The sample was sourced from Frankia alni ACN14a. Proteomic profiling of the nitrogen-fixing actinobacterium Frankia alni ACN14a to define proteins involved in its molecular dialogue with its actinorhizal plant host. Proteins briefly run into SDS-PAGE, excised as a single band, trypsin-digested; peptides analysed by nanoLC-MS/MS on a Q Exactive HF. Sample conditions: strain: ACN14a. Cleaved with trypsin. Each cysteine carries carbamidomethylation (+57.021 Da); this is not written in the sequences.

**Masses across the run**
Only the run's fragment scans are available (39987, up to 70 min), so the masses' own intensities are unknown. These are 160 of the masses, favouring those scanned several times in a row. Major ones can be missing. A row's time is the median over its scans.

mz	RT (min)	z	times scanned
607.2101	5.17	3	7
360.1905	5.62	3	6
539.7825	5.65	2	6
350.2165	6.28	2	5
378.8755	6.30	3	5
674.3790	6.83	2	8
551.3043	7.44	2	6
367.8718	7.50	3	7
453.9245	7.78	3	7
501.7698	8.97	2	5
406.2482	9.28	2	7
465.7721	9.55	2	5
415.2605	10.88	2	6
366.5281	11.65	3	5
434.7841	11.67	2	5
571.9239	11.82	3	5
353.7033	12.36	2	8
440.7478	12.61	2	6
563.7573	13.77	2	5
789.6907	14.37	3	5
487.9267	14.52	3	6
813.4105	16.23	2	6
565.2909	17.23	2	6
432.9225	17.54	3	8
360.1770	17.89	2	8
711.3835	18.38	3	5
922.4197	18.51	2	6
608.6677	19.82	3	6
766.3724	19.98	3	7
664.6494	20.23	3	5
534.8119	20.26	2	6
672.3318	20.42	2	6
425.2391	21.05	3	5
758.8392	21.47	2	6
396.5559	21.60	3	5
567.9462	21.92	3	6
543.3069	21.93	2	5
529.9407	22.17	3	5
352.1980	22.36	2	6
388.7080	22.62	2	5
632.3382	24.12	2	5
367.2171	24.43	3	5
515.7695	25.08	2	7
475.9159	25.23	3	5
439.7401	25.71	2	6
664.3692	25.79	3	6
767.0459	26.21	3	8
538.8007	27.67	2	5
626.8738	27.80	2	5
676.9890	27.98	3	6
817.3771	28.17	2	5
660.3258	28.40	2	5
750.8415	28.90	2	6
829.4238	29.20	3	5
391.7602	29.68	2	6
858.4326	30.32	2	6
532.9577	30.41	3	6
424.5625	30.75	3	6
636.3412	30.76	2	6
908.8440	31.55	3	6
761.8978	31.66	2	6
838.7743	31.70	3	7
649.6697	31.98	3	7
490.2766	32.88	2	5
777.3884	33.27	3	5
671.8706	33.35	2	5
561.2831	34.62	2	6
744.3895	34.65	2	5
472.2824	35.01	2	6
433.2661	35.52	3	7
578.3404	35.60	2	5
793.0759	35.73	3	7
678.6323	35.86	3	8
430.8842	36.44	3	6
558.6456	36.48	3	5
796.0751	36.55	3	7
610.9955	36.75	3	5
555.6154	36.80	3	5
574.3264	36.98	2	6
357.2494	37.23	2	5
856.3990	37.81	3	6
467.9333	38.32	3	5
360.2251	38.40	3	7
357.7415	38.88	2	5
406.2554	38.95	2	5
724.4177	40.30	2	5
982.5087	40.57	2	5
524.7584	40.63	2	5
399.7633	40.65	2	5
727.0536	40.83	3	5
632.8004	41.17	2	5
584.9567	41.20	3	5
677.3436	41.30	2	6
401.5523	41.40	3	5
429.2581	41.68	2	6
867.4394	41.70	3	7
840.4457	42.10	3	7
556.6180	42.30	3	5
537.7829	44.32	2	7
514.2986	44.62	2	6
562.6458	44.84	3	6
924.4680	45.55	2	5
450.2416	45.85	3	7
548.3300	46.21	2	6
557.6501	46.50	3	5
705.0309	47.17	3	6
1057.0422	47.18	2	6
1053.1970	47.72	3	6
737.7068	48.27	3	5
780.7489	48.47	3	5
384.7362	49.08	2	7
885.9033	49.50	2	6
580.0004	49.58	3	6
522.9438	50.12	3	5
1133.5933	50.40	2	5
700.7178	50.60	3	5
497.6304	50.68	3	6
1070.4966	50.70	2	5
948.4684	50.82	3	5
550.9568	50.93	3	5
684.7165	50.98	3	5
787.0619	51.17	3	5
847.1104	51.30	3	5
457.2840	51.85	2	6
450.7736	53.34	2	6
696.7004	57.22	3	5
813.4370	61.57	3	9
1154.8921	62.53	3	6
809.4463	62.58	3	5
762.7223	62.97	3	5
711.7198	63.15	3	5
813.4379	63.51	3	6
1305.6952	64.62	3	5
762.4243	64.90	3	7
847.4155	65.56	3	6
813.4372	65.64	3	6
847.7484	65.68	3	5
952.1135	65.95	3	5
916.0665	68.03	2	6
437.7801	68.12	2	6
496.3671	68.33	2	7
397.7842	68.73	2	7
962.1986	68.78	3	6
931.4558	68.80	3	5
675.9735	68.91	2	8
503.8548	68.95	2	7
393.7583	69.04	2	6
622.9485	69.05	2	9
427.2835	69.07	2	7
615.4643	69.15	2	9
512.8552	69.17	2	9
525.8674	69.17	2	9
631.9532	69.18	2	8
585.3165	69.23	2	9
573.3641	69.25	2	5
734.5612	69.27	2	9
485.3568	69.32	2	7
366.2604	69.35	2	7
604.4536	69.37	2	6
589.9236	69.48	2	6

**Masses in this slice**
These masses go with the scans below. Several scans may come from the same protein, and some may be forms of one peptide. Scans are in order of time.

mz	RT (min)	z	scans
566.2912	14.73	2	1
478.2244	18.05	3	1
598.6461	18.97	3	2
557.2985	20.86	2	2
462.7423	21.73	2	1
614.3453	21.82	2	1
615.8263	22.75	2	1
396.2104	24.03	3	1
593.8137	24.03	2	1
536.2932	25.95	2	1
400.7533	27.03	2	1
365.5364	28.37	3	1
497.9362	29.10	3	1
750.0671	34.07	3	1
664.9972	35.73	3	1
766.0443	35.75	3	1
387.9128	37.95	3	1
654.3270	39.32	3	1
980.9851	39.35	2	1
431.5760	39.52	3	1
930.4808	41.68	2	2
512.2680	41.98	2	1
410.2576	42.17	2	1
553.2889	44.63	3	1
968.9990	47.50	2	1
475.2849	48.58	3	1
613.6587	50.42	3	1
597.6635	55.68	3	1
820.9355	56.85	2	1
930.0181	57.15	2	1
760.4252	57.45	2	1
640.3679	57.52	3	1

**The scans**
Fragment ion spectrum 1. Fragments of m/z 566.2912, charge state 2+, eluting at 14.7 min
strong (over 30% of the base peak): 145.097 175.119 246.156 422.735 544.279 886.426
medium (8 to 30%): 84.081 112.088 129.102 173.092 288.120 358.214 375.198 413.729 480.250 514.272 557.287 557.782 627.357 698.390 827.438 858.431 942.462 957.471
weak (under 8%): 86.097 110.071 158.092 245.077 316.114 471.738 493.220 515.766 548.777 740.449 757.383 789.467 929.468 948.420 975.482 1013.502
Suggested sequence: TADEALREAR [very strong, 99%]
Protein: Cell wall synthesis protein Wag31 (FRAAL2205, Q0RNN2)
What each peak is: 175.12 = y1; 246.16 = y2; 375.20 = y3; 358.21 = y6++; 422.74 = y7++; 480.25 = y8++; 515.77 = y9++; 173.09 = b2; 288.12 = b3; 757.38 = b7; 886.43 = b8; 957.47 = b9; 158.09 = y1-NH3; 514.27 = y4-NH3; 627.36 = y5-NH3; 698.39 = y6-NH3; 827.44 = y7-NH3; 413.73 = y7-H2O++; 942.46 = y8-NH3; 471.74 = y8-NH3++; 1013.50 = y9-NH3; 145.10 = a2; 858.43 = a8; 929.47 = a9; 557.29 = prec-H2O++; 557.78 = prec-NH3++; 245.08 = DE internal; 316.11 = ADE internal; 86.10 = imm(L/I); 112.09 = imm(R-NH3)

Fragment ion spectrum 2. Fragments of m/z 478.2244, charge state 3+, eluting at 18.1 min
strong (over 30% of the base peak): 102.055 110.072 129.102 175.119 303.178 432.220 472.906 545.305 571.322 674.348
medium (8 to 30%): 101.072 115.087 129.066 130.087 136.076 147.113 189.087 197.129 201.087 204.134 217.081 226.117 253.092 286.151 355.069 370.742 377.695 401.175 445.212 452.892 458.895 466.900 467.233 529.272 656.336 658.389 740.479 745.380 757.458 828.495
Suggested sequence: AGSGQASEAEIEQR [strong, 90%]
Protein: Cell wall synthesis protein Wag31 (FRAAL2205, Q0RNN2)
What each peak is: 175.12 = y1; 303.18 = y2; 432.22 = y3; 545.31 = y4; 674.35 = y5; 745.38 = y6; 129.07 = b2; 401.18 = b5; 286.15 = y2-NH3; 656.34 = y5-H2O; 101.07 = a2; 102.06 = imm(E)

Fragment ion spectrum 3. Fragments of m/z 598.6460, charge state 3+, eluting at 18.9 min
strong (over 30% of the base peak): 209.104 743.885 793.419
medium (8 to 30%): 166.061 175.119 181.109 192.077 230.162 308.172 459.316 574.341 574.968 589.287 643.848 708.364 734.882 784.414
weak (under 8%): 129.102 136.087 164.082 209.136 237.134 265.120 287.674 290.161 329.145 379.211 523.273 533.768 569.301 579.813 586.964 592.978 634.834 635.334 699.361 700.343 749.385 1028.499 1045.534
Suggested sequence: AHVAEQLGGLEDDKRR [very strong, 99%]
Protein: Cell wall synthesis protein Wag31 (FRAAL2205, Q0RNN2)
What each peak is: 175.12 = y1; 459.32 = y3; 230.16 = y3++; 574.34 = y4; 287.67 = y4++; 1045.53 = y9; 523.27 = y9++; 579.81 = y10++; 643.85 = y11++; 708.36 = y12++; 743.89 = y13++; 793.42 = y14++; 574.97 = y15+++; 209.10 = b2; 308.17 = b3; 379.21 = b4; 634.83 = y11-H2O++; 635.33 = y11-NH3++; 699.36 = y12-H2O++; 734.88 = y13-H2O++; 784.41 = y14-H2O++; 290.16 = b3-H2O; 181.11 = a2; 237.13 = HV internal; 329.15 = AEQ internal

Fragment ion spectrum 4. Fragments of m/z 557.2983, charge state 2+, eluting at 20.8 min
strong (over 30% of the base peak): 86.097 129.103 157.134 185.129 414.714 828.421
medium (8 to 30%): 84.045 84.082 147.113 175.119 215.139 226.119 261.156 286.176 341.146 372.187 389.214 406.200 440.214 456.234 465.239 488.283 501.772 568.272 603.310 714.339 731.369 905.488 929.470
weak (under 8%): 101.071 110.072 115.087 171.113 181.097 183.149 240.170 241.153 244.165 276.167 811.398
Suggested sequence: ALTPQDVQNK [very strong, 99%]
Protein: Cell wall synthesis protein Wag31 (FRAAL2205, Q0RNN2)
What each peak is: 147.11 = y1; 261.16 = y2; 389.21 = y3; 488.28 = y4; 603.31 = y5; 731.37 = y6; 828.42 = y7; 414.71 = y7++; 929.47 = y8; 465.24 = y8++; 185.13 = b2; 286.18 = b3; 129.10 = y1-H2O; 372.19 = y3-NH3; 714.34 = y6-NH3; 811.40 = y7-NH3; 406.20 = y7-NH3++; 456.23 = y8-H2O++; 157.13 = a2; 215.14 = LT internal; 226.12 = PQ internal; 341.15 = PQD internal; 440.21 = PQDV internal; 568.27 = PQDVQ internal; 84.05 = imm(Q-NH3); 84.08 = imm(K-NH3); 86.10 = imm(L/I); 101.07 = imm(Q)

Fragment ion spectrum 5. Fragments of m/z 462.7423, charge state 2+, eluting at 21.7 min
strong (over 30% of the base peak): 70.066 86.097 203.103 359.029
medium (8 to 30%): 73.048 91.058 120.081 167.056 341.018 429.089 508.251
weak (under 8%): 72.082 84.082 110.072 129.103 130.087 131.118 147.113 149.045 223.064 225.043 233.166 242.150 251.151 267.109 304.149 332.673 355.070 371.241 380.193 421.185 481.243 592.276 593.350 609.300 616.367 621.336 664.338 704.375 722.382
Suggested sequence: IQEHLTPS [very strong, 99%]
Protein: Glycosyltransferase (FRAAL6265, Q0RCD7)
What each peak is: 203.10 = y2; 304.15 = y3; 242.15 = b2; 508.25 = b4; 621.34 = b5; 722.38 = b6; 704.38 = b6-H2O; 251.15 = HL internal; 267.11 = EH internal; 380.19 = EHL internal; 481.24 = EHLT internal; 70.07 = imm(P); 86.10 = imm(L/I); 110.07 = imm(H)

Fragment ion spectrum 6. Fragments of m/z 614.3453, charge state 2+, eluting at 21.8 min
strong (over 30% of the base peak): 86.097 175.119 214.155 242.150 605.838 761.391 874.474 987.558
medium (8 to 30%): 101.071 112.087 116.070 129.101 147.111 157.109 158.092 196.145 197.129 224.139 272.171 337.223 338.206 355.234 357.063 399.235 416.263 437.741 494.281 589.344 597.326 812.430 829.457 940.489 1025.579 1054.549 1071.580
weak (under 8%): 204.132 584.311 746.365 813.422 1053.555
Suggested sequence: RLEGQVEQLR [very strong, 99%]
Protein: Cell wall synthesis protein Wag31 (FRAAL2205, Q0RNN2)
What each peak is: 175.12 = y1; 416.26 = y3; 829.46 = y7; 1071.58 = y9; 399.24 = b3; 584.31 = b5; 812.43 = b7; 940.49 = b8; 1053.56 = b9; 157.11 = y1-H2O; 158.09 = y1-NH3; 1054.55 = y9-NH3; 605.84 = prec-NH3++; 86.10 = imm(L/I); 101.07 = imm(Q); 112.09 = imm(R-NH3)
Likely co-fragmented peptide: QLIIGDRQTGK, 2+, precursor 614.85. Ions: 147.11 = y1; 242.15 = b2; 355.23 = b3; 589.34 = y5; 761.39 = y7; 874.47 = y8; 987.56 = y9; 1025.58 = b9

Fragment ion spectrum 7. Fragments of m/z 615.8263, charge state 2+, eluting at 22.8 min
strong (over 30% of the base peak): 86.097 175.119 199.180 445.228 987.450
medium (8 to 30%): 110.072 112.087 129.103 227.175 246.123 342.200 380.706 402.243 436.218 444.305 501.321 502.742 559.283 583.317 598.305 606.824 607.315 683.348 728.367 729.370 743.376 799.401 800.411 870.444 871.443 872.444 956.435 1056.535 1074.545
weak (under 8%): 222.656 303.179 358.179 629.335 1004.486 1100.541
Suggested sequence: LLDENSDLRR [very strong, 99%]
Protein: Cell wall synthesis protein Wag31 (FRAAL2205, Q0RNN2)
What each peak is: 175.12 = y1; 444.31 = y3; 380.71 = y6++; 445.23 = y7++; 1004.49 = y8; 502.74 = y8++; 559.28 = y9++; 227.18 = b2; 342.20 = b3; 1056.54 = b9; 629.34 = y5-NH3; 743.38 = y6-NH3; 871.44 = y7-H2O; 987.45 = y8-NH3; 1100.54 = y9-NH3; 199.18 = a2; 606.82 = prec-H2O++; 607.32 = prec-NH3++; 86.10 = imm(L/I); 112.09 = imm(R-NH3)
Likely co-fragmented peptide: M[Oxidation]PLAAPAAQADR, 2+, precursor 614.31. Ions: 358.18 = b3; 728.37 = y7; 799.40 = y8; 870.44 = y9

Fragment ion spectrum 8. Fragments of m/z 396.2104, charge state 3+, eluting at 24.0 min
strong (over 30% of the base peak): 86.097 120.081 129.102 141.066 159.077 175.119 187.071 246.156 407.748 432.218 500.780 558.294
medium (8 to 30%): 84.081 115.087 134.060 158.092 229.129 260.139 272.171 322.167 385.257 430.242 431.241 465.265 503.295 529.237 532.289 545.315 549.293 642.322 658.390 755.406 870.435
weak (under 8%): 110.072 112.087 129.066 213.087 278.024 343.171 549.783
Suggested sequence: ADADRIIGEAR [very strong, 99%]
Protein: Cell wall synthesis protein Wag31 (FRAAL2205, Q0RNN2)
What each peak is: 175.12 = y1; 246.16 = y2; 432.22 = y4; 658.39 = y6; 407.75 = y7++; 465.27 = y8++; 500.78 = y9++; 558.29 = y10++; 187.07 = b2; 529.24 = b5; 642.32 = b6; 755.41 = b7; 158.09 = y1-NH3; 229.13 = y2-NH3; 549.29 = y10-H2O++; 549.78 = y10-NH3++; 159.08 = a2; 343.17 = ADR internal; 86.10 = imm(L/I); 112.09 = imm(R-NH3)

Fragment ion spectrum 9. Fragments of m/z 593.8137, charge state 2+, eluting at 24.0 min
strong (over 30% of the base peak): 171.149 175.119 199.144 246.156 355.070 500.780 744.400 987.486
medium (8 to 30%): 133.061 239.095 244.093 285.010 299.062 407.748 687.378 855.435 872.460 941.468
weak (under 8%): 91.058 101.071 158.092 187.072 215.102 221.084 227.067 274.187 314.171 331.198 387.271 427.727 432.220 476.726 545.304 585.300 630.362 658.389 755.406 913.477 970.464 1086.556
The same neutral mass as scan 8, at another charge and at about the same time. Shared peaks include scan 8's b2, b7, y1, y2, y4, y6, y7++ and y9++.
Suggested sequence: ADADRIIGEAR [very strong, 98%]
Protein: Cell wall synthesis protein Wag31 (FRAAL2205, Q0RNN2)
What each peak is: 175.12 = y1; 246.16 = y2; 432.22 = y4; 545.30 = y5; 658.39 = y6; 407.75 = y7++; 500.78 = y9++; 187.07 = b2; 755.41 = b7; 941.47 = b9; 158.09 = y1-NH3; 913.48 = a9; 585.30 = prec-NH3++
Likely co-fragmented peptide: VVDQGGNELVR, 2+, precursor 593.31. Ions: 199.14 = b2; 274.19 = y2; 314.17 = b3; 387.27 = y3; 630.36 = y5; 687.38 = y6; 744.40 = y7; 872.46 = y8; 987.49 = y9; 1086.56 = y10

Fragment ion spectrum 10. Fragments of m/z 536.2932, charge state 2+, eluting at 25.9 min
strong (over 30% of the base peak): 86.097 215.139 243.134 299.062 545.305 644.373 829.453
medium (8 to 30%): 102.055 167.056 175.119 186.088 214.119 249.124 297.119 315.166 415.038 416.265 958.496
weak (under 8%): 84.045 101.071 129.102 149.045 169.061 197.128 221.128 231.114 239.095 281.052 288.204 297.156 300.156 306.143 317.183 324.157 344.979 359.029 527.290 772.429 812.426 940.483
Compared with scan 6, the neutral mass is about 156.10 Da lighter. Recurring here: scan 6's y1, y3 and y7. Moved by the same mass: scan 6's b3 to 243.13 (b2 here).
Suggested sequence: LEGQVEQLR [very strong, 99%]
Protein: Cell wall synthesis protein Wag31 (FRAAL2205, Q0RNN2)
What each peak is: 175.12 = y1; 288.20 = y2; 416.27 = y3; 545.31 = y4; 644.37 = y5; 772.43 = y6; 829.45 = y7; 958.50 = y8; 243.13 = b2; 300.16 = b3; 527.29 = y4-H2O; 812.43 = y7-NH3; 940.48 = y8-H2O; 215.14 = a2; 186.09 = GQ internal; 84.05 = imm(E-H2O); 86.10 = imm(L/I); 101.07 = imm(Q); 102.06 = imm(E)

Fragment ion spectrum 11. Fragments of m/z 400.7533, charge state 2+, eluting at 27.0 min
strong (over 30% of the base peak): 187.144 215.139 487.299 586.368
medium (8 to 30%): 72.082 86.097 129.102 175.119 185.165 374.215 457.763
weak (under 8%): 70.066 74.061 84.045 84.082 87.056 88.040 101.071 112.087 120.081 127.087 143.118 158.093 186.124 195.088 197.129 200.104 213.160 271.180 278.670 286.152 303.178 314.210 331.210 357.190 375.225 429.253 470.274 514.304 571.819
Suggested sequence: TLVLAQR [very strong, 99%]
Protein: Cell wall synthesis protein Wag31 (FRAAL2205, Q0RNN2)
What each peak is: 175.12 = y1; 303.18 = y2; 374.22 = y3; 487.30 = y4; 586.37 = y5; 215.14 = b2; 314.21 = b3; 158.09 = y1-NH3; 286.15 = y2-NH3; 357.19 = y3-NH3; 470.27 = y4-NH3; 197.13 = b2-H2O; 74.06 = a1; 187.14 = a2; 185.17 = LV-CO internal; 200.10 = AQ internal; 213.16 = LV internal; 72.08 = imm(V); 84.05 = imm(Q-NH3); 86.10 = imm(L/I); 101.07 = imm(Q); 112.09 = imm(R-NH3)

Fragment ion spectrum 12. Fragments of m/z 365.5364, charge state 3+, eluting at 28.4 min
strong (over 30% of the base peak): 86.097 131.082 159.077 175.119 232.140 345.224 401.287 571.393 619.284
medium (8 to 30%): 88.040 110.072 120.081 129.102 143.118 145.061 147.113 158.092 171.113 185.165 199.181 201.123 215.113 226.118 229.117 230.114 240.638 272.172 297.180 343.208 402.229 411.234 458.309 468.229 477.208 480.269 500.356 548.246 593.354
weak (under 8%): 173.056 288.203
Suggested sequence: ELDHAALIGR [strong, 90%]
Protein: Glycosyltransferase (FRAAL6265, Q0RCD7)
What each peak is: 175.12 = y1; 232.14 = y2; 345.22 = y3; 458.31 = y4; 158.09 = y1-NH3; 215.11 = y2-NH3; 477.21 = b4-H2O; 548.25 = b5-H2O; 619.28 = b6-H2O; 86.10 = imm(L/I); 88.04 = imm(D); 110.07 = imm(H)

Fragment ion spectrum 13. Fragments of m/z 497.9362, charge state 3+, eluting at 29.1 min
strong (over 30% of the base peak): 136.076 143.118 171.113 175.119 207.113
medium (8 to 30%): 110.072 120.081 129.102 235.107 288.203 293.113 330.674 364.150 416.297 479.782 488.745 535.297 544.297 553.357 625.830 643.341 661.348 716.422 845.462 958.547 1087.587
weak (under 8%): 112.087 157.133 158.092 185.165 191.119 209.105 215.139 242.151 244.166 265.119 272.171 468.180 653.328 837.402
Suggested sequence: AVAYELEYHKLR [very strong, 99%]
Protein: Glycosyltransferase (FRAAL6265, Q0RCD7)
What each peak is: 175.12 = y1; 288.20 = y2; 416.30 = y3; 553.36 = y4; 716.42 = y5; 845.46 = y6; 958.55 = y7; 479.78 = y7++; 1087.59 = y8; 544.30 = y8++; 625.83 = y9++; 661.35 = y10++; 171.11 = b2; 242.15 = b3; 158.09 = y1-NH3; 535.30 = y8-H2O++; 143.12 = a2; 207.11 = AY-CO internal; 235.11 = AY internal; 265.12 = YE-CO internal; 293.11 = YE internal; 364.15 = AYE internal; 110.07 = imm(H); 112.09 = imm(R-NH3); 136.08 = imm(Y)

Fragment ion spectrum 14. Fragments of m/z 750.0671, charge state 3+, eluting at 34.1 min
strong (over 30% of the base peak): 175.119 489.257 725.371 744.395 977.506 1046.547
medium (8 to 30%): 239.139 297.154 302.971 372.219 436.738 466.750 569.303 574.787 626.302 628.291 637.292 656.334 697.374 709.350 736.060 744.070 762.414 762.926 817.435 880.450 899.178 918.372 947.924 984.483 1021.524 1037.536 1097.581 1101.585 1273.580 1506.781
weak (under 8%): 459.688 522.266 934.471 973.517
Suggested sequence: RSGGGGPGVPAQILEENQGLRR [strong, 90%]
Protein: Cell wall synthesis protein Wag31 (FRAAL2205, Q0RNN2)
What each peak is: 175.12 = y1; 372.22 = y6++; 436.74 = y7++; 762.41 = y13++; 1046.55 = y21++; 626.30 = b8; 725.37 = b9; 1021.52 = b12; 1037.54 = b21++; 984.48 = y8-NH3; 1097.58 = y9-NH3; 1506.78 = y13-NH3; 697.37 = a9; 744.07 = prec-H2O+++; 744.40 = prec-NH3+++; 297.15 = PAQ internal

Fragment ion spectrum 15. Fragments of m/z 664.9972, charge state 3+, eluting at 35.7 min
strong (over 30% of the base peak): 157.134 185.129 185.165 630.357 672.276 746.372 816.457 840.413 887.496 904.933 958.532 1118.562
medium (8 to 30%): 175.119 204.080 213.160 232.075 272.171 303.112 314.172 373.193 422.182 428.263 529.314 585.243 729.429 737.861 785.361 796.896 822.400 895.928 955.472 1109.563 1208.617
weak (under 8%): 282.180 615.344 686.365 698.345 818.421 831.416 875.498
Suggested sequence: ALESTPPRADAVISYSCR [very strong, 99%]
Protein: Glycosyltransferase (FRAAL6265, Q0RCD7)
What each peak is: 175.12 = y1; 422.18 = y3; 585.24 = y4; 672.28 = y5; 785.36 = y6; 955.47 = y8; 746.37 = y13++; 796.90 = y14++; 840.41 = y15++; 904.93 = y16++; 185.13 = b2; 314.17 = b3; 1109.56 = b11; 1208.62 = b12; 737.86 = y13-NH3++; 895.93 = y16-H2O++; 157.13 = a2; 185.17 = VI-CO internal; 213.16 = VI internal

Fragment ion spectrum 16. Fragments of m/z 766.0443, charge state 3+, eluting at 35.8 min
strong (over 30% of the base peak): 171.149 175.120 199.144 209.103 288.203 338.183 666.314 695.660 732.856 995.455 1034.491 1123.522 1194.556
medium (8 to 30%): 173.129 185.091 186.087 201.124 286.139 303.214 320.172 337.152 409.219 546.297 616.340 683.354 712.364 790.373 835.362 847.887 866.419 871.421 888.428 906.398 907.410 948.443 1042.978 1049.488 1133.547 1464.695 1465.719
Suggested sequence: VVTTTVDDPSFVYGMHGGEKR selected as M+1 [very strong, 99%]
Protein: Cupin type-2 domain-containing protein (FRAAL4643, Q0RGV1)
What each peak is: 175.12 = y1; 303.21 = y2; 546.30 = y5; 683.35 = y6; 871.42 = y8; 1034.49 = y9; 1133.55 = y10; 1464.70 = y13; 732.86 = y13++; 790.37 = y14++; 847.89 = y15++; 199.14 = b2; 888.43 = y16-H2O++; 866.42 = b16-H2O++; 171.15 = a2

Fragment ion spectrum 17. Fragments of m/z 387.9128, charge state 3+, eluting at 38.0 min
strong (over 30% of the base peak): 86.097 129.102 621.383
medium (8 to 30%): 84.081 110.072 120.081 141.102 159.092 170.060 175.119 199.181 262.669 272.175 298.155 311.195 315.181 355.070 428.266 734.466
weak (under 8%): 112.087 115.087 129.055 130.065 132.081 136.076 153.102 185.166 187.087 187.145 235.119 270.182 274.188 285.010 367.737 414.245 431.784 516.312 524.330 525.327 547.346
Suggested sequence: IWKLPHLVR [very strong, 98%]
Protein: Glycosyltransferase (FRAAL6265, Q0RCD7)
What each peak is: 175.12 = y1; 274.19 = y2; 524.33 = y4; 262.67 = y4++; 621.38 = y5; 311.20 = y5++; 734.47 = y6; 367.74 = y6++; 431.78 = y7++; 428.27 = b3; 516.31 = y8-NH3++; 272.18 = a2; 235.12 = PH internal; 315.18 = WK internal; 84.08 = imm(K-NH3); 86.10 = imm(L/I); 110.07 = imm(H); 112.09 = imm(R-NH3); 159.09 = imm(W)

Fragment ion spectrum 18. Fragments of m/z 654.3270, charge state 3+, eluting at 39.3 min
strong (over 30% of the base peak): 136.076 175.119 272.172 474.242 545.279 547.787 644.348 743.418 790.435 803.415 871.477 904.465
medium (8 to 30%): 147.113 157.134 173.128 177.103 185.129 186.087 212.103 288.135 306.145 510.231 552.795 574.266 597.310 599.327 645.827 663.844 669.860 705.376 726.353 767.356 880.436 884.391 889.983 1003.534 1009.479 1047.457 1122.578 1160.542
Suggested sequence: ASASSSGELSAAAGAVVAGNQR [strong, 90%]
Protein: Glycosyltransferase (FRAAL6265, Q0RCD7)
What each peak is: 175.12 = y1; 474.24 = y4; 545.28 = y5; 644.35 = y6; 743.42 = y7; 871.48 = y9; 212.10 = b3-H2O

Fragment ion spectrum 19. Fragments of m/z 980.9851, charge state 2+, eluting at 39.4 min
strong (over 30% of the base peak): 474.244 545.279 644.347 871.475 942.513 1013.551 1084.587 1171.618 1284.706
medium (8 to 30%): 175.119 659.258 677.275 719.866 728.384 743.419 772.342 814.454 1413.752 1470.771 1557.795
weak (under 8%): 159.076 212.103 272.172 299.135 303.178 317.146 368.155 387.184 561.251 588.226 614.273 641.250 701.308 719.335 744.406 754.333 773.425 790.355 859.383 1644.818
The same neutral mass as scan 18, at another charge and at about the same time. The peaks in common include that scan's y1, y4, y5, y6, y7 and y9.
Suggested sequence: ASASSSGELSAAAGAVVAGNQR [very strong, 99%]
Protein: Glycosyltransferase (FRAAL6265, Q0RCD7)
What each peak is: 175.12 = y1; 303.18 = y2; 474.24 = y4; 545.28 = y5; 644.35 = y6; 743.42 = y7; 814.45 = y8; 871.48 = y9; 942.51 = y10; 1013.55 = y11; 1084.59 = y12; 1171.62 = y13; 1284.71 = y14; 1413.75 = y15; 1470.77 = y16; 1557.80 = y17; 1644.82 = y18; 159.08 = b2; 317.15 = b4; 677.28 = b8; 790.36 = b9; 212.10 = b3-H2O; 299.14 = b4-H2O; 659.26 = b8-H2O; 772.34 = b9-H2O; 859.38 = b10-H2O

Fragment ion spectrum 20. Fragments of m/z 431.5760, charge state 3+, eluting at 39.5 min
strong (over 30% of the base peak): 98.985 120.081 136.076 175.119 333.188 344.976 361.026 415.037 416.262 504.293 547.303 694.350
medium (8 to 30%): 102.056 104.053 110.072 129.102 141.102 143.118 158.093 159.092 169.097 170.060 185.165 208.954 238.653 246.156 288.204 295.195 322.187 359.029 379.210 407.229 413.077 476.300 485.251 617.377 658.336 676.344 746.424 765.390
Suggested sequence: LRAYLEMQLR [very strong, 99%]
Protein: Cell wall synthesis protein Wag31 (FRAAL2205, Q0RNN2)
What each peak is: 175.12 = y1; 288.20 = y2; 416.26 = y3; 547.30 = y4; 676.34 = y5; 504.29 = b4; 617.38 = b5; 746.42 = b6; 158.09 = y1-NH3; 658.34 = y5-H2O; 476.30 = a4; 102.06 = imm(E); 104.05 = imm(M); 136.08 = imm(Y)

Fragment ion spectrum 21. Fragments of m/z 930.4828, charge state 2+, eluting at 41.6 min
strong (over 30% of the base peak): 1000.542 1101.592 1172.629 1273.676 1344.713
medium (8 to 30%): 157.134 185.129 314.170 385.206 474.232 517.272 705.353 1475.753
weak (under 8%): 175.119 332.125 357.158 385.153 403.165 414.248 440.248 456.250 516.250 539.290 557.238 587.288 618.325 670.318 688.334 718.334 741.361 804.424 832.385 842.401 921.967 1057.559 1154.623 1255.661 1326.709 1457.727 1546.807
Suggested sequence: AIEAMATATPVVSTPTGSR [very strong, 99%]
Protein: Glycosyltransferase (FRAAL6265, Q0RCD7)
What each peak is: 175.12 = y1; 517.27 = y5; 618.33 = y6; 705.35 = y7; 804.42 = y8; 1000.54 = y10; 1101.59 = y11; 1172.63 = y12; 1273.68 = y13; 1344.71 = y14; 1475.75 = y15; 185.13 = b2; 314.17 = b3; 385.21 = b4; 516.25 = b5; 587.29 = b6; 688.33 = b7; 1154.62 = y12-H2O; 1255.66 = y13-H2O; 1326.71 = y14-H2O; 670.32 = b7-H2O; 741.36 = b8-H2O; 842.40 = b9-H2O; 157.13 = a2; 921.97 = prec-NH3++; 332.13 = EAM internal; 403.17 = EAMA internal

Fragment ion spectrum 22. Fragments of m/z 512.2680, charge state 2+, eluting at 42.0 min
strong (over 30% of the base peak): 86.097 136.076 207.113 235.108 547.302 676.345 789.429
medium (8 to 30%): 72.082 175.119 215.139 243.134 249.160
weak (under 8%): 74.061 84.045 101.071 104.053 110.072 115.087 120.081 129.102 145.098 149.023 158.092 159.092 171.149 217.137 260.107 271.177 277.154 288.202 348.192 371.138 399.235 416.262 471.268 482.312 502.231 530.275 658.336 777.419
Relative to scan 20, this peptide measures about 269.18 Da lighter. The peaks in common include that scan's y1, y2, y3, y4 and y5. Moved by the same mass: that scan's b4 to 235.11 (b2 here), b5 to 348.19 (b3 here).
Suggested sequence: AYLEMQLR [very strong, 99%]
Protein: Cell wall synthesis protein Wag31 (FRAAL2205, Q0RNN2)
What each peak is: 175.12 = y1; 288.20 = y2; 416.26 = y3; 547.30 = y4; 676.35 = y5; 789.43 = y6; 235.11 = b2; 348.19 = b3; 158.09 = y1-NH3; 271.18 = y2-NH3; 399.24 = y3-NH3; 530.28 = y4-NH3; 658.34 = y5-H2O; 207.11 = a2; 215.14 = LE-CO internal; 243.13 = LE internal; 249.16 = YL-CO internal; 260.11 = MQ internal; 277.15 = YL internal; 502.23 = LEMQ internal; 84.05 = imm(E-H2O); 86.10 = imm(L/I); 101.07 = imm(Q); 104.05 = imm(M); 136.08 = imm(Y)

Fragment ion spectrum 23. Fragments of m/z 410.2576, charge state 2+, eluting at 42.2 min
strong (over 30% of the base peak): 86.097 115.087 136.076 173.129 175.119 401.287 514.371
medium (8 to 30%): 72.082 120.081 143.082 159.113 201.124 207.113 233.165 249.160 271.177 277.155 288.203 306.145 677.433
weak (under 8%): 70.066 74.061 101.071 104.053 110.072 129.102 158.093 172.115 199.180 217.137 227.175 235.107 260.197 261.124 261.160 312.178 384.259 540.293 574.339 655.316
Suggested sequence: AAYLILR [very strong, 99%]
Protein: Enoyl-CoA hydratase (FRAAL4379, Q0RHK5)
What each peak is: 175.12 = y1; 288.20 = y2; 401.29 = y3; 514.37 = y4; 677.43 = y5; 143.08 = b2; 306.15 = b3; 158.09 = y1-NH3; 271.18 = y2-NH3; 384.26 = y3-NH3; 115.09 = a2; 199.18 = LI-CO internal; 207.11 = AY-CO internal; 227.18 = LI internal; 235.11 = AY internal; 249.16 = YL-CO internal; 277.16 = YL internal; 86.10 = imm(L/I); 136.08 = imm(Y)

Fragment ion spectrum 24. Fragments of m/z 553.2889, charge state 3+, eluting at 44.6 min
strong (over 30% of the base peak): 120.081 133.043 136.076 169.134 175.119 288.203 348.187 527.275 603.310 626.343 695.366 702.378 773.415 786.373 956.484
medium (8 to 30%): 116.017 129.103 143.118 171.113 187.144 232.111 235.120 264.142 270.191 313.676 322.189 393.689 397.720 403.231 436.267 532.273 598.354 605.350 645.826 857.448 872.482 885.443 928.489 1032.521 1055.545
Suggested sequence: RLPCVCVAVAEDLR [very strong, 99%]
Protein: Enoyl-CoA hydratase (FRAAL4379, Q0RHK5)
What each peak is: 175.12 = y1; 288.20 = y2; 403.23 = y3; 532.27 = y4; 603.31 = y5; 702.38 = y6; 773.42 = y7; 872.48 = y8; 1032.52 = y9; 270.19 = b2; 527.28 = b4; 264.14 = b4++; 626.34 = b5; 313.68 = b5++; 786.37 = b6; 393.69 = b6++; 885.44 = b7; 956.48 = b8; 1055.55 = b9; 857.45 = a7; 928.49 = a8; 143.12 = VA-CO internal; 171.11 = VA internal; 133.04 = imm(C(cam))

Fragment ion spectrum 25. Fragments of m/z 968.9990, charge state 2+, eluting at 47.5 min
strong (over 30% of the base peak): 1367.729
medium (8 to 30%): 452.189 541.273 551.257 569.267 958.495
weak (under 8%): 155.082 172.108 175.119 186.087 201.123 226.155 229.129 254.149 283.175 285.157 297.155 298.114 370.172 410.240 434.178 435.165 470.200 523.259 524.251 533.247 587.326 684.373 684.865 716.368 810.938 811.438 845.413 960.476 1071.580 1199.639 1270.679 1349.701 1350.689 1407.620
Suggested sequence: SGGGGPGVPAQILEENQGLR selected as M+1 [very strong, 99%]
Protein: Cell wall synthesis protein Wag31 (FRAAL2205, Q0RNN2)
What each peak is: 175.12 = y1; 587.33 = y5; 716.37 = y6; 845.41 = y7; 958.50 = y8; 1071.58 = y9; 1199.64 = y10; 1270.68 = y11; 1367.73 = y12; 684.37 = y12++; 810.94 = y15++; 470.20 = b7; 569.27 = b8; 298.11 = b5-H2O; 452.19 = b7-H2O; 551.26 = b8-H2O; 541.27 = a8; 155.08 = GP internal; 186.09 = QG internal; 254.15 = PGV internal; 297.16 = PAQ internal; 410.24 = PAQI internal; 811.44 = y15++ iso1

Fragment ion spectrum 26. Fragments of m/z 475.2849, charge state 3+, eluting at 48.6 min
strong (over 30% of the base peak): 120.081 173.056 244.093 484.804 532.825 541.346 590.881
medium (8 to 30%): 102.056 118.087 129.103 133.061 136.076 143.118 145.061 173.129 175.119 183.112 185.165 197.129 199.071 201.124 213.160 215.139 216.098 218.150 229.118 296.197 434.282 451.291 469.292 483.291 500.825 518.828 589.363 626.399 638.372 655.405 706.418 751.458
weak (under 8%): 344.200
Suggested sequence: DGAVLTVILNRPR [very strong, 99%]
Protein: Enoyl-CoA hydratase (FRAAL4379, Q0RHK5)
What each peak is: 175.12 = y1; 655.41 = y5; 434.28 = y7++; 484.80 = y8++; 541.35 = y9++; 590.88 = y10++; 626.40 = y11++; 173.06 = b2; 244.09 = b3; 638.37 = y5-NH3; 751.46 = y6-NH3; 145.06 = a2; 216.10 = a3; 173.13 = TV-CO internal; 183.11 = TV-H2O internal; 185.17 = VL-CO internal; 197.13 = LT-H2O internal; 201.12 = TV internal; 213.16 = VL internal; 215.14 = LT internal

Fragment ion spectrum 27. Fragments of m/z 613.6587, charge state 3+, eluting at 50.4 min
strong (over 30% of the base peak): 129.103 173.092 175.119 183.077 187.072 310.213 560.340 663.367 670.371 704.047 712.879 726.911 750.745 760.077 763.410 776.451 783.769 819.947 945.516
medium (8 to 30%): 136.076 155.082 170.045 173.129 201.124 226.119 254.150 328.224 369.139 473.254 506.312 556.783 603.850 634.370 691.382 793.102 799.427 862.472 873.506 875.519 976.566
Suggested sequence: EAGEIDPTEVLSGPLRR [strong, 90%]
Protein: Cupin type-2 domain-containing protein (FRAAL4643, Q0RGV1)
What each peak is: 175.12 = y1; 670.37 = y12++; 726.91 = y13++; 819.95 = y15++; 603.85 = y11-H2O++; 183.08 = b2-H2O; 369.14 = b4-H2O; 173.09 = a2
Likely co-fragmented peptide: IAHALGAEVTVLSQTLSK, 3+, precursor 613.35. Ions: 506.31 = b5; 634.37 = b7; 663.37 = y6; 763.41 = b8; 776.45 = y7; 862.47 = b9; 875.52 = y8; 976.57 = y9

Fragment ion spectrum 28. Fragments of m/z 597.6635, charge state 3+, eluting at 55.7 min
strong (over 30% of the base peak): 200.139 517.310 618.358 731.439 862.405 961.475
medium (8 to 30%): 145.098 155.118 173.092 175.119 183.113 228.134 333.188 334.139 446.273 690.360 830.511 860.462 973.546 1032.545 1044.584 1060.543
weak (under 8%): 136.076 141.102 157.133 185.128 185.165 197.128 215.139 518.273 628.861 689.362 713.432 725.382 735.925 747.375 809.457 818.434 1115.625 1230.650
Suggested sequence: DRFVTAGDVVLTALGTR [very strong, 99%]
Protein: Cupin type-2 domain-containing protein (FRAAL4643, Q0RGV1)
What each peak is: 175.12 = y1; 333.19 = y3; 446.27 = y4; 517.31 = y5; 618.36 = y6; 731.44 = y7; 830.51 = y8; 518.27 = b4; 690.36 = b6; 747.38 = b7; 862.41 = b8; 961.48 = b9; 1060.54 = b10; 713.43 = y7-H2O; 1032.55 = a10; 145.10 = TA-CO internal; 157.13 = AL-CO internal; 173.09 = TA internal; 185.13 = AL internal; 197.13 = LT-H2O internal; 215.14 = LT internal

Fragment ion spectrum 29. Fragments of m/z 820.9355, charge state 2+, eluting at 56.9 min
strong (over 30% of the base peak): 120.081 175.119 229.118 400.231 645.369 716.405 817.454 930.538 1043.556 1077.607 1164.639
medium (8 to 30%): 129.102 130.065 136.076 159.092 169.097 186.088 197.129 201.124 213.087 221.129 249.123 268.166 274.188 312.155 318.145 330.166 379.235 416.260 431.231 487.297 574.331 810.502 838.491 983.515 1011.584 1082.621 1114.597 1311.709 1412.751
Suggested sequence: VETFSFLTAASAAGIR [very strong, 99%]
Protein: Glycosyltransferase (FRAAL6265, Q0RCD7)
What each peak is: 175.12 = y1; 416.26 = y4; 487.30 = y5; 574.33 = y6; 645.37 = y7; 716.41 = y8; 817.45 = y9; 930.54 = y10; 1077.61 = y11; 1164.64 = y12; 1311.71 = y13; 1412.75 = y14; 229.12 = b2; 330.17 = b3; 312.16 = b3-H2O; 201.12 = a2; 221.13 = TF-CO internal; 249.12 = TF internal; 120.08 = imm(F)

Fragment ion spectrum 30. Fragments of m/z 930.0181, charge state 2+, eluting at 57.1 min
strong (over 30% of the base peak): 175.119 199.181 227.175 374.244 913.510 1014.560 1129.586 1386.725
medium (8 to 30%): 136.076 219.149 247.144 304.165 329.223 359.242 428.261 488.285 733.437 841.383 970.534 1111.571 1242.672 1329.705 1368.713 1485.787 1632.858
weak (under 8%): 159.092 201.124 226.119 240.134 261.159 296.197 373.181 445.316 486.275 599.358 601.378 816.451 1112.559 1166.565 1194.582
Suggested sequence: LIFVGSLDTPTNIEALR [very strong, 99%]
Protein: Glycosyltransferase (FRAAL6265, Q0RCD7)
What each peak is: 175.12 = y1; 359.24 = y3; 488.29 = y4; 816.45 = y7; 913.51 = y8; 1014.56 = y9; 1129.59 = y10; 1242.67 = y11; 1329.71 = y12; 1386.73 = y13; 1485.79 = y14; 1632.86 = y15; 227.18 = b2; 374.24 = b3; 1111.57 = y10-H2O; 1112.56 = y10-NH3; 1368.71 = y13-H2O; 599.36 = b6-H2O; 199.18 = a2; 201.12 = SL internal; 219.15 = FV-CO internal; 247.14 = FV internal; 261.16 = IF internal; 304.17 = FVG internal

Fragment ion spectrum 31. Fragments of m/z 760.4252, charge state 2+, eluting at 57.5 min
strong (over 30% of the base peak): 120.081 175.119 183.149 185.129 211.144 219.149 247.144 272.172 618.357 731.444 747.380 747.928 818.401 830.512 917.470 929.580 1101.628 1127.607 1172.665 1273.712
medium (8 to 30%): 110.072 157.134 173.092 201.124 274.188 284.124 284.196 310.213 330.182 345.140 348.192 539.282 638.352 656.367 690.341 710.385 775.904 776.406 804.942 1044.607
Against scan 28, the neutral mass is about 271.13 Da lighter. Shared peaks include scan 28's y1, y6, y7 and y8. Moved by the same mass: scan 28's b4 to 247.14 (b2 here), b9 to 690.34 (b7 here).
Suggested sequence: FVTAGDVVLTALGTR [very strong, 99%]
Protein: Cupin type-2 domain-containing protein (FRAAL4643, Q0RGV1)
What each peak is: 175.12 = y1; 618.36 = y6; 731.44 = y7; 830.51 = y8; 929.58 = y9; 1044.61 = y10; 1101.63 = y11; 1172.67 = y12; 1273.71 = y13; 247.14 = b2; 348.19 = b3; 690.34 = b7; 330.18 = b3-H2O; 219.15 = a2; 157.13 = AL-CO internal; 173.09 = TA internal; 185.13 = AL internal; 201.12 = VT internal; 345.14 = TAGD internal; 120.08 = imm(F)

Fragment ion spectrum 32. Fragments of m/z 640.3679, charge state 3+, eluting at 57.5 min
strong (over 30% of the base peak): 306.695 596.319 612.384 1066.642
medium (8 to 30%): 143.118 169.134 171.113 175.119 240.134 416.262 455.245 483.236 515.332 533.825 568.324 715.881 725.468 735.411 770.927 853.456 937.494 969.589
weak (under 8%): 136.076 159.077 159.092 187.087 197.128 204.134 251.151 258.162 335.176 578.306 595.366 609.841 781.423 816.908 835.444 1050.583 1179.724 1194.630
Suggested sequence: ASVPTFHLPPFLPVGALR [very strong, 99%]
Protein: Glycosyltransferase (FRAAL6265, Q0RCD7)
What each peak is: 175.12 = y1; 416.26 = y4; 515.33 = y5; 612.38 = y6; 306.70 = y6++; 725.47 = y7; 969.59 = y9; 1066.64 = y10; 533.83 = y10++; 1179.72 = y11; 159.08 = b2; 853.46 = b8; 1194.63 = b11; 240.13 = b3-H2O; 835.44 = b8-H2O; 169.13 = VP-CO internal; 197.13 = VP internal; 251.15 = HL internal; 483.24 = PTFH internal; 596.32 = PTFHL internal

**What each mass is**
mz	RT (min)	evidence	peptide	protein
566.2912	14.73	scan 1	TADEALREAR	Cell wall synthesis protein Wag31 (Q0RNN2)
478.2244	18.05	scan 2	AGSGQASEAEIEQR	Cell wall synthesis protein Wag31 (Q0RNN2)
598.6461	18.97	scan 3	AHVAEQLGGLEDDKRR	Cell wall synthesis protein Wag31 (Q0RNN2)
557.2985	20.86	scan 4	ALTPQDVQNK	Cell wall synthesis protein Wag31 (Q0RNN2)
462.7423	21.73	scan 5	IQEHLTPS	Glycosyltransferase (Q0RCD7)
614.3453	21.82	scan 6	RLEGQVEQLR	Cell wall synthesis protein Wag31 (Q0RNN2)
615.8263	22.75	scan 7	LLDENSDLRR	Cell wall synthesis protein Wag31 (Q0RNN2)
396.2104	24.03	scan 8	ADADRIIGEAR	Cell wall synthesis protein Wag31 (Q0RNN2)
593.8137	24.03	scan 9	ADADRIIGEAR	Cell wall synthesis protein Wag31 (Q0RNN2)
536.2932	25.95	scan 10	LEGQVEQLR	Cell wall synthesis protein Wag31 (Q0RNN2)
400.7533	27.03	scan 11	TLVLAQR	Cell wall synthesis protein Wag31 (Q0RNN2)
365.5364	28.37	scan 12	ELDHAALIGR	Glycosyltransferase (Q0RCD7)
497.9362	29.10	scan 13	AVAYELEYHKLR	Glycosyltransferase (Q0RCD7)
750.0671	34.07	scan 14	RSGGGGPGVPAQILEENQGLRR	Cell wall synthesis protein Wag31 (Q0RNN2)
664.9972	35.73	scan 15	ALESTPPRADAVISYSCR	Glycosyltransferase (Q0RCD7)
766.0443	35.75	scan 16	VVTTTVDDPSFVYGMHGGEKR selected as M+1	Cupin type-2 domain-containing protein (Q0RGV1)
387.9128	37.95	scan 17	IWKLPHLVR	Glycosyltransferase (Q0RCD7)
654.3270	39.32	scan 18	ASASSSGELSAAAGAVVAGNQR	Glycosyltransferase (Q0RCD7)
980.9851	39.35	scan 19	ASASSSGELSAAAGAVVAGNQR	Glycosyltransferase (Q0RCD7)
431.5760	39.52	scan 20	LRAYLEMQLR	Cell wall synthesis protein Wag31 (Q0RNN2)
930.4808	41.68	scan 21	AIEAMATATPVVSTPTGSR	Glycosyltransferase (Q0RCD7)
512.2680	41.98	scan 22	AYLEMQLR	Cell wall synthesis protein Wag31 (Q0RNN2)
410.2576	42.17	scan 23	AAYLILR	Enoyl-CoA hydratase (Q0RHK5)
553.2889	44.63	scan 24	RLPCVCVAVAEDLR	Enoyl-CoA hydratase (Q0RHK5)
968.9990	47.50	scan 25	SGGGGPGVPAQILEENQGLR selected as M+1	Cell wall synthesis protein Wag31 (Q0RNN2)
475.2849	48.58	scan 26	DGAVLTVILNRPR	Enoyl-CoA hydratase (Q0RHK5)
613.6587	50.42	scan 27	EAGEIDPTEVLSGPLRR	Cupin type-2 domain-containing protein (Q0RGV1)
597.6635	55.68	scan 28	DRFVTAGDVVLTALGTR	Cupin type-2 domain-containing protein (Q0RGV1)
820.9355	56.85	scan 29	VETFSFLTAASAAGIR	Glycosyltransferase (Q0RCD7)
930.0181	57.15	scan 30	LIFVGSLDTPTNIEALR	Glycosyltransferase (Q0RCD7)
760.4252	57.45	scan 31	FVTAGDVVLTALGTR	Cupin type-2 domain-containing protein (Q0RGV1)
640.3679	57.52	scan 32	ASVPTFHLPPFLPVGALR	Glycosyltransferase (Q0RCD7)

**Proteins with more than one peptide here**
- Scans 1, 2, 3, 4, 6, 7, 8, 9, 10, 11, 14, 20, 22 and 25: 13 peptides of Cell wall synthesis protein Wag31 (FRAAL2205, Q0RNN2). These scans cover residues 2-11, 41-50, 57-78, 142-155, 159-175, 187-222 and 232-241 of its 327 residues.
- Scans 5, 12, 13, 15, 17, 18, 19, 21, 29, 30 and 32: 10 peptides of Glycosyltransferase (FRAAL6265, Q0RCD7). These scans cover residues 27-42, 98-115, 126-134, 155-166, 196-252, 325-343 and 390-407 of its 407 residues.
- Scans 16, 27, 28 and 31: 4 peptides of Cupin type-2 domain-containing protein (FRAAL4643, Q0RGV1). These scans cover residues 5-25, 82-98 and 140-156 of its 237 residues.
- Scans 23, 24 and 26: 3 peptides of Enoyl-CoA hydratase (FRAAL4379, Q0RHK5). These scans cover residues 85-98, 284-296 and 430-436 of its 465 residues.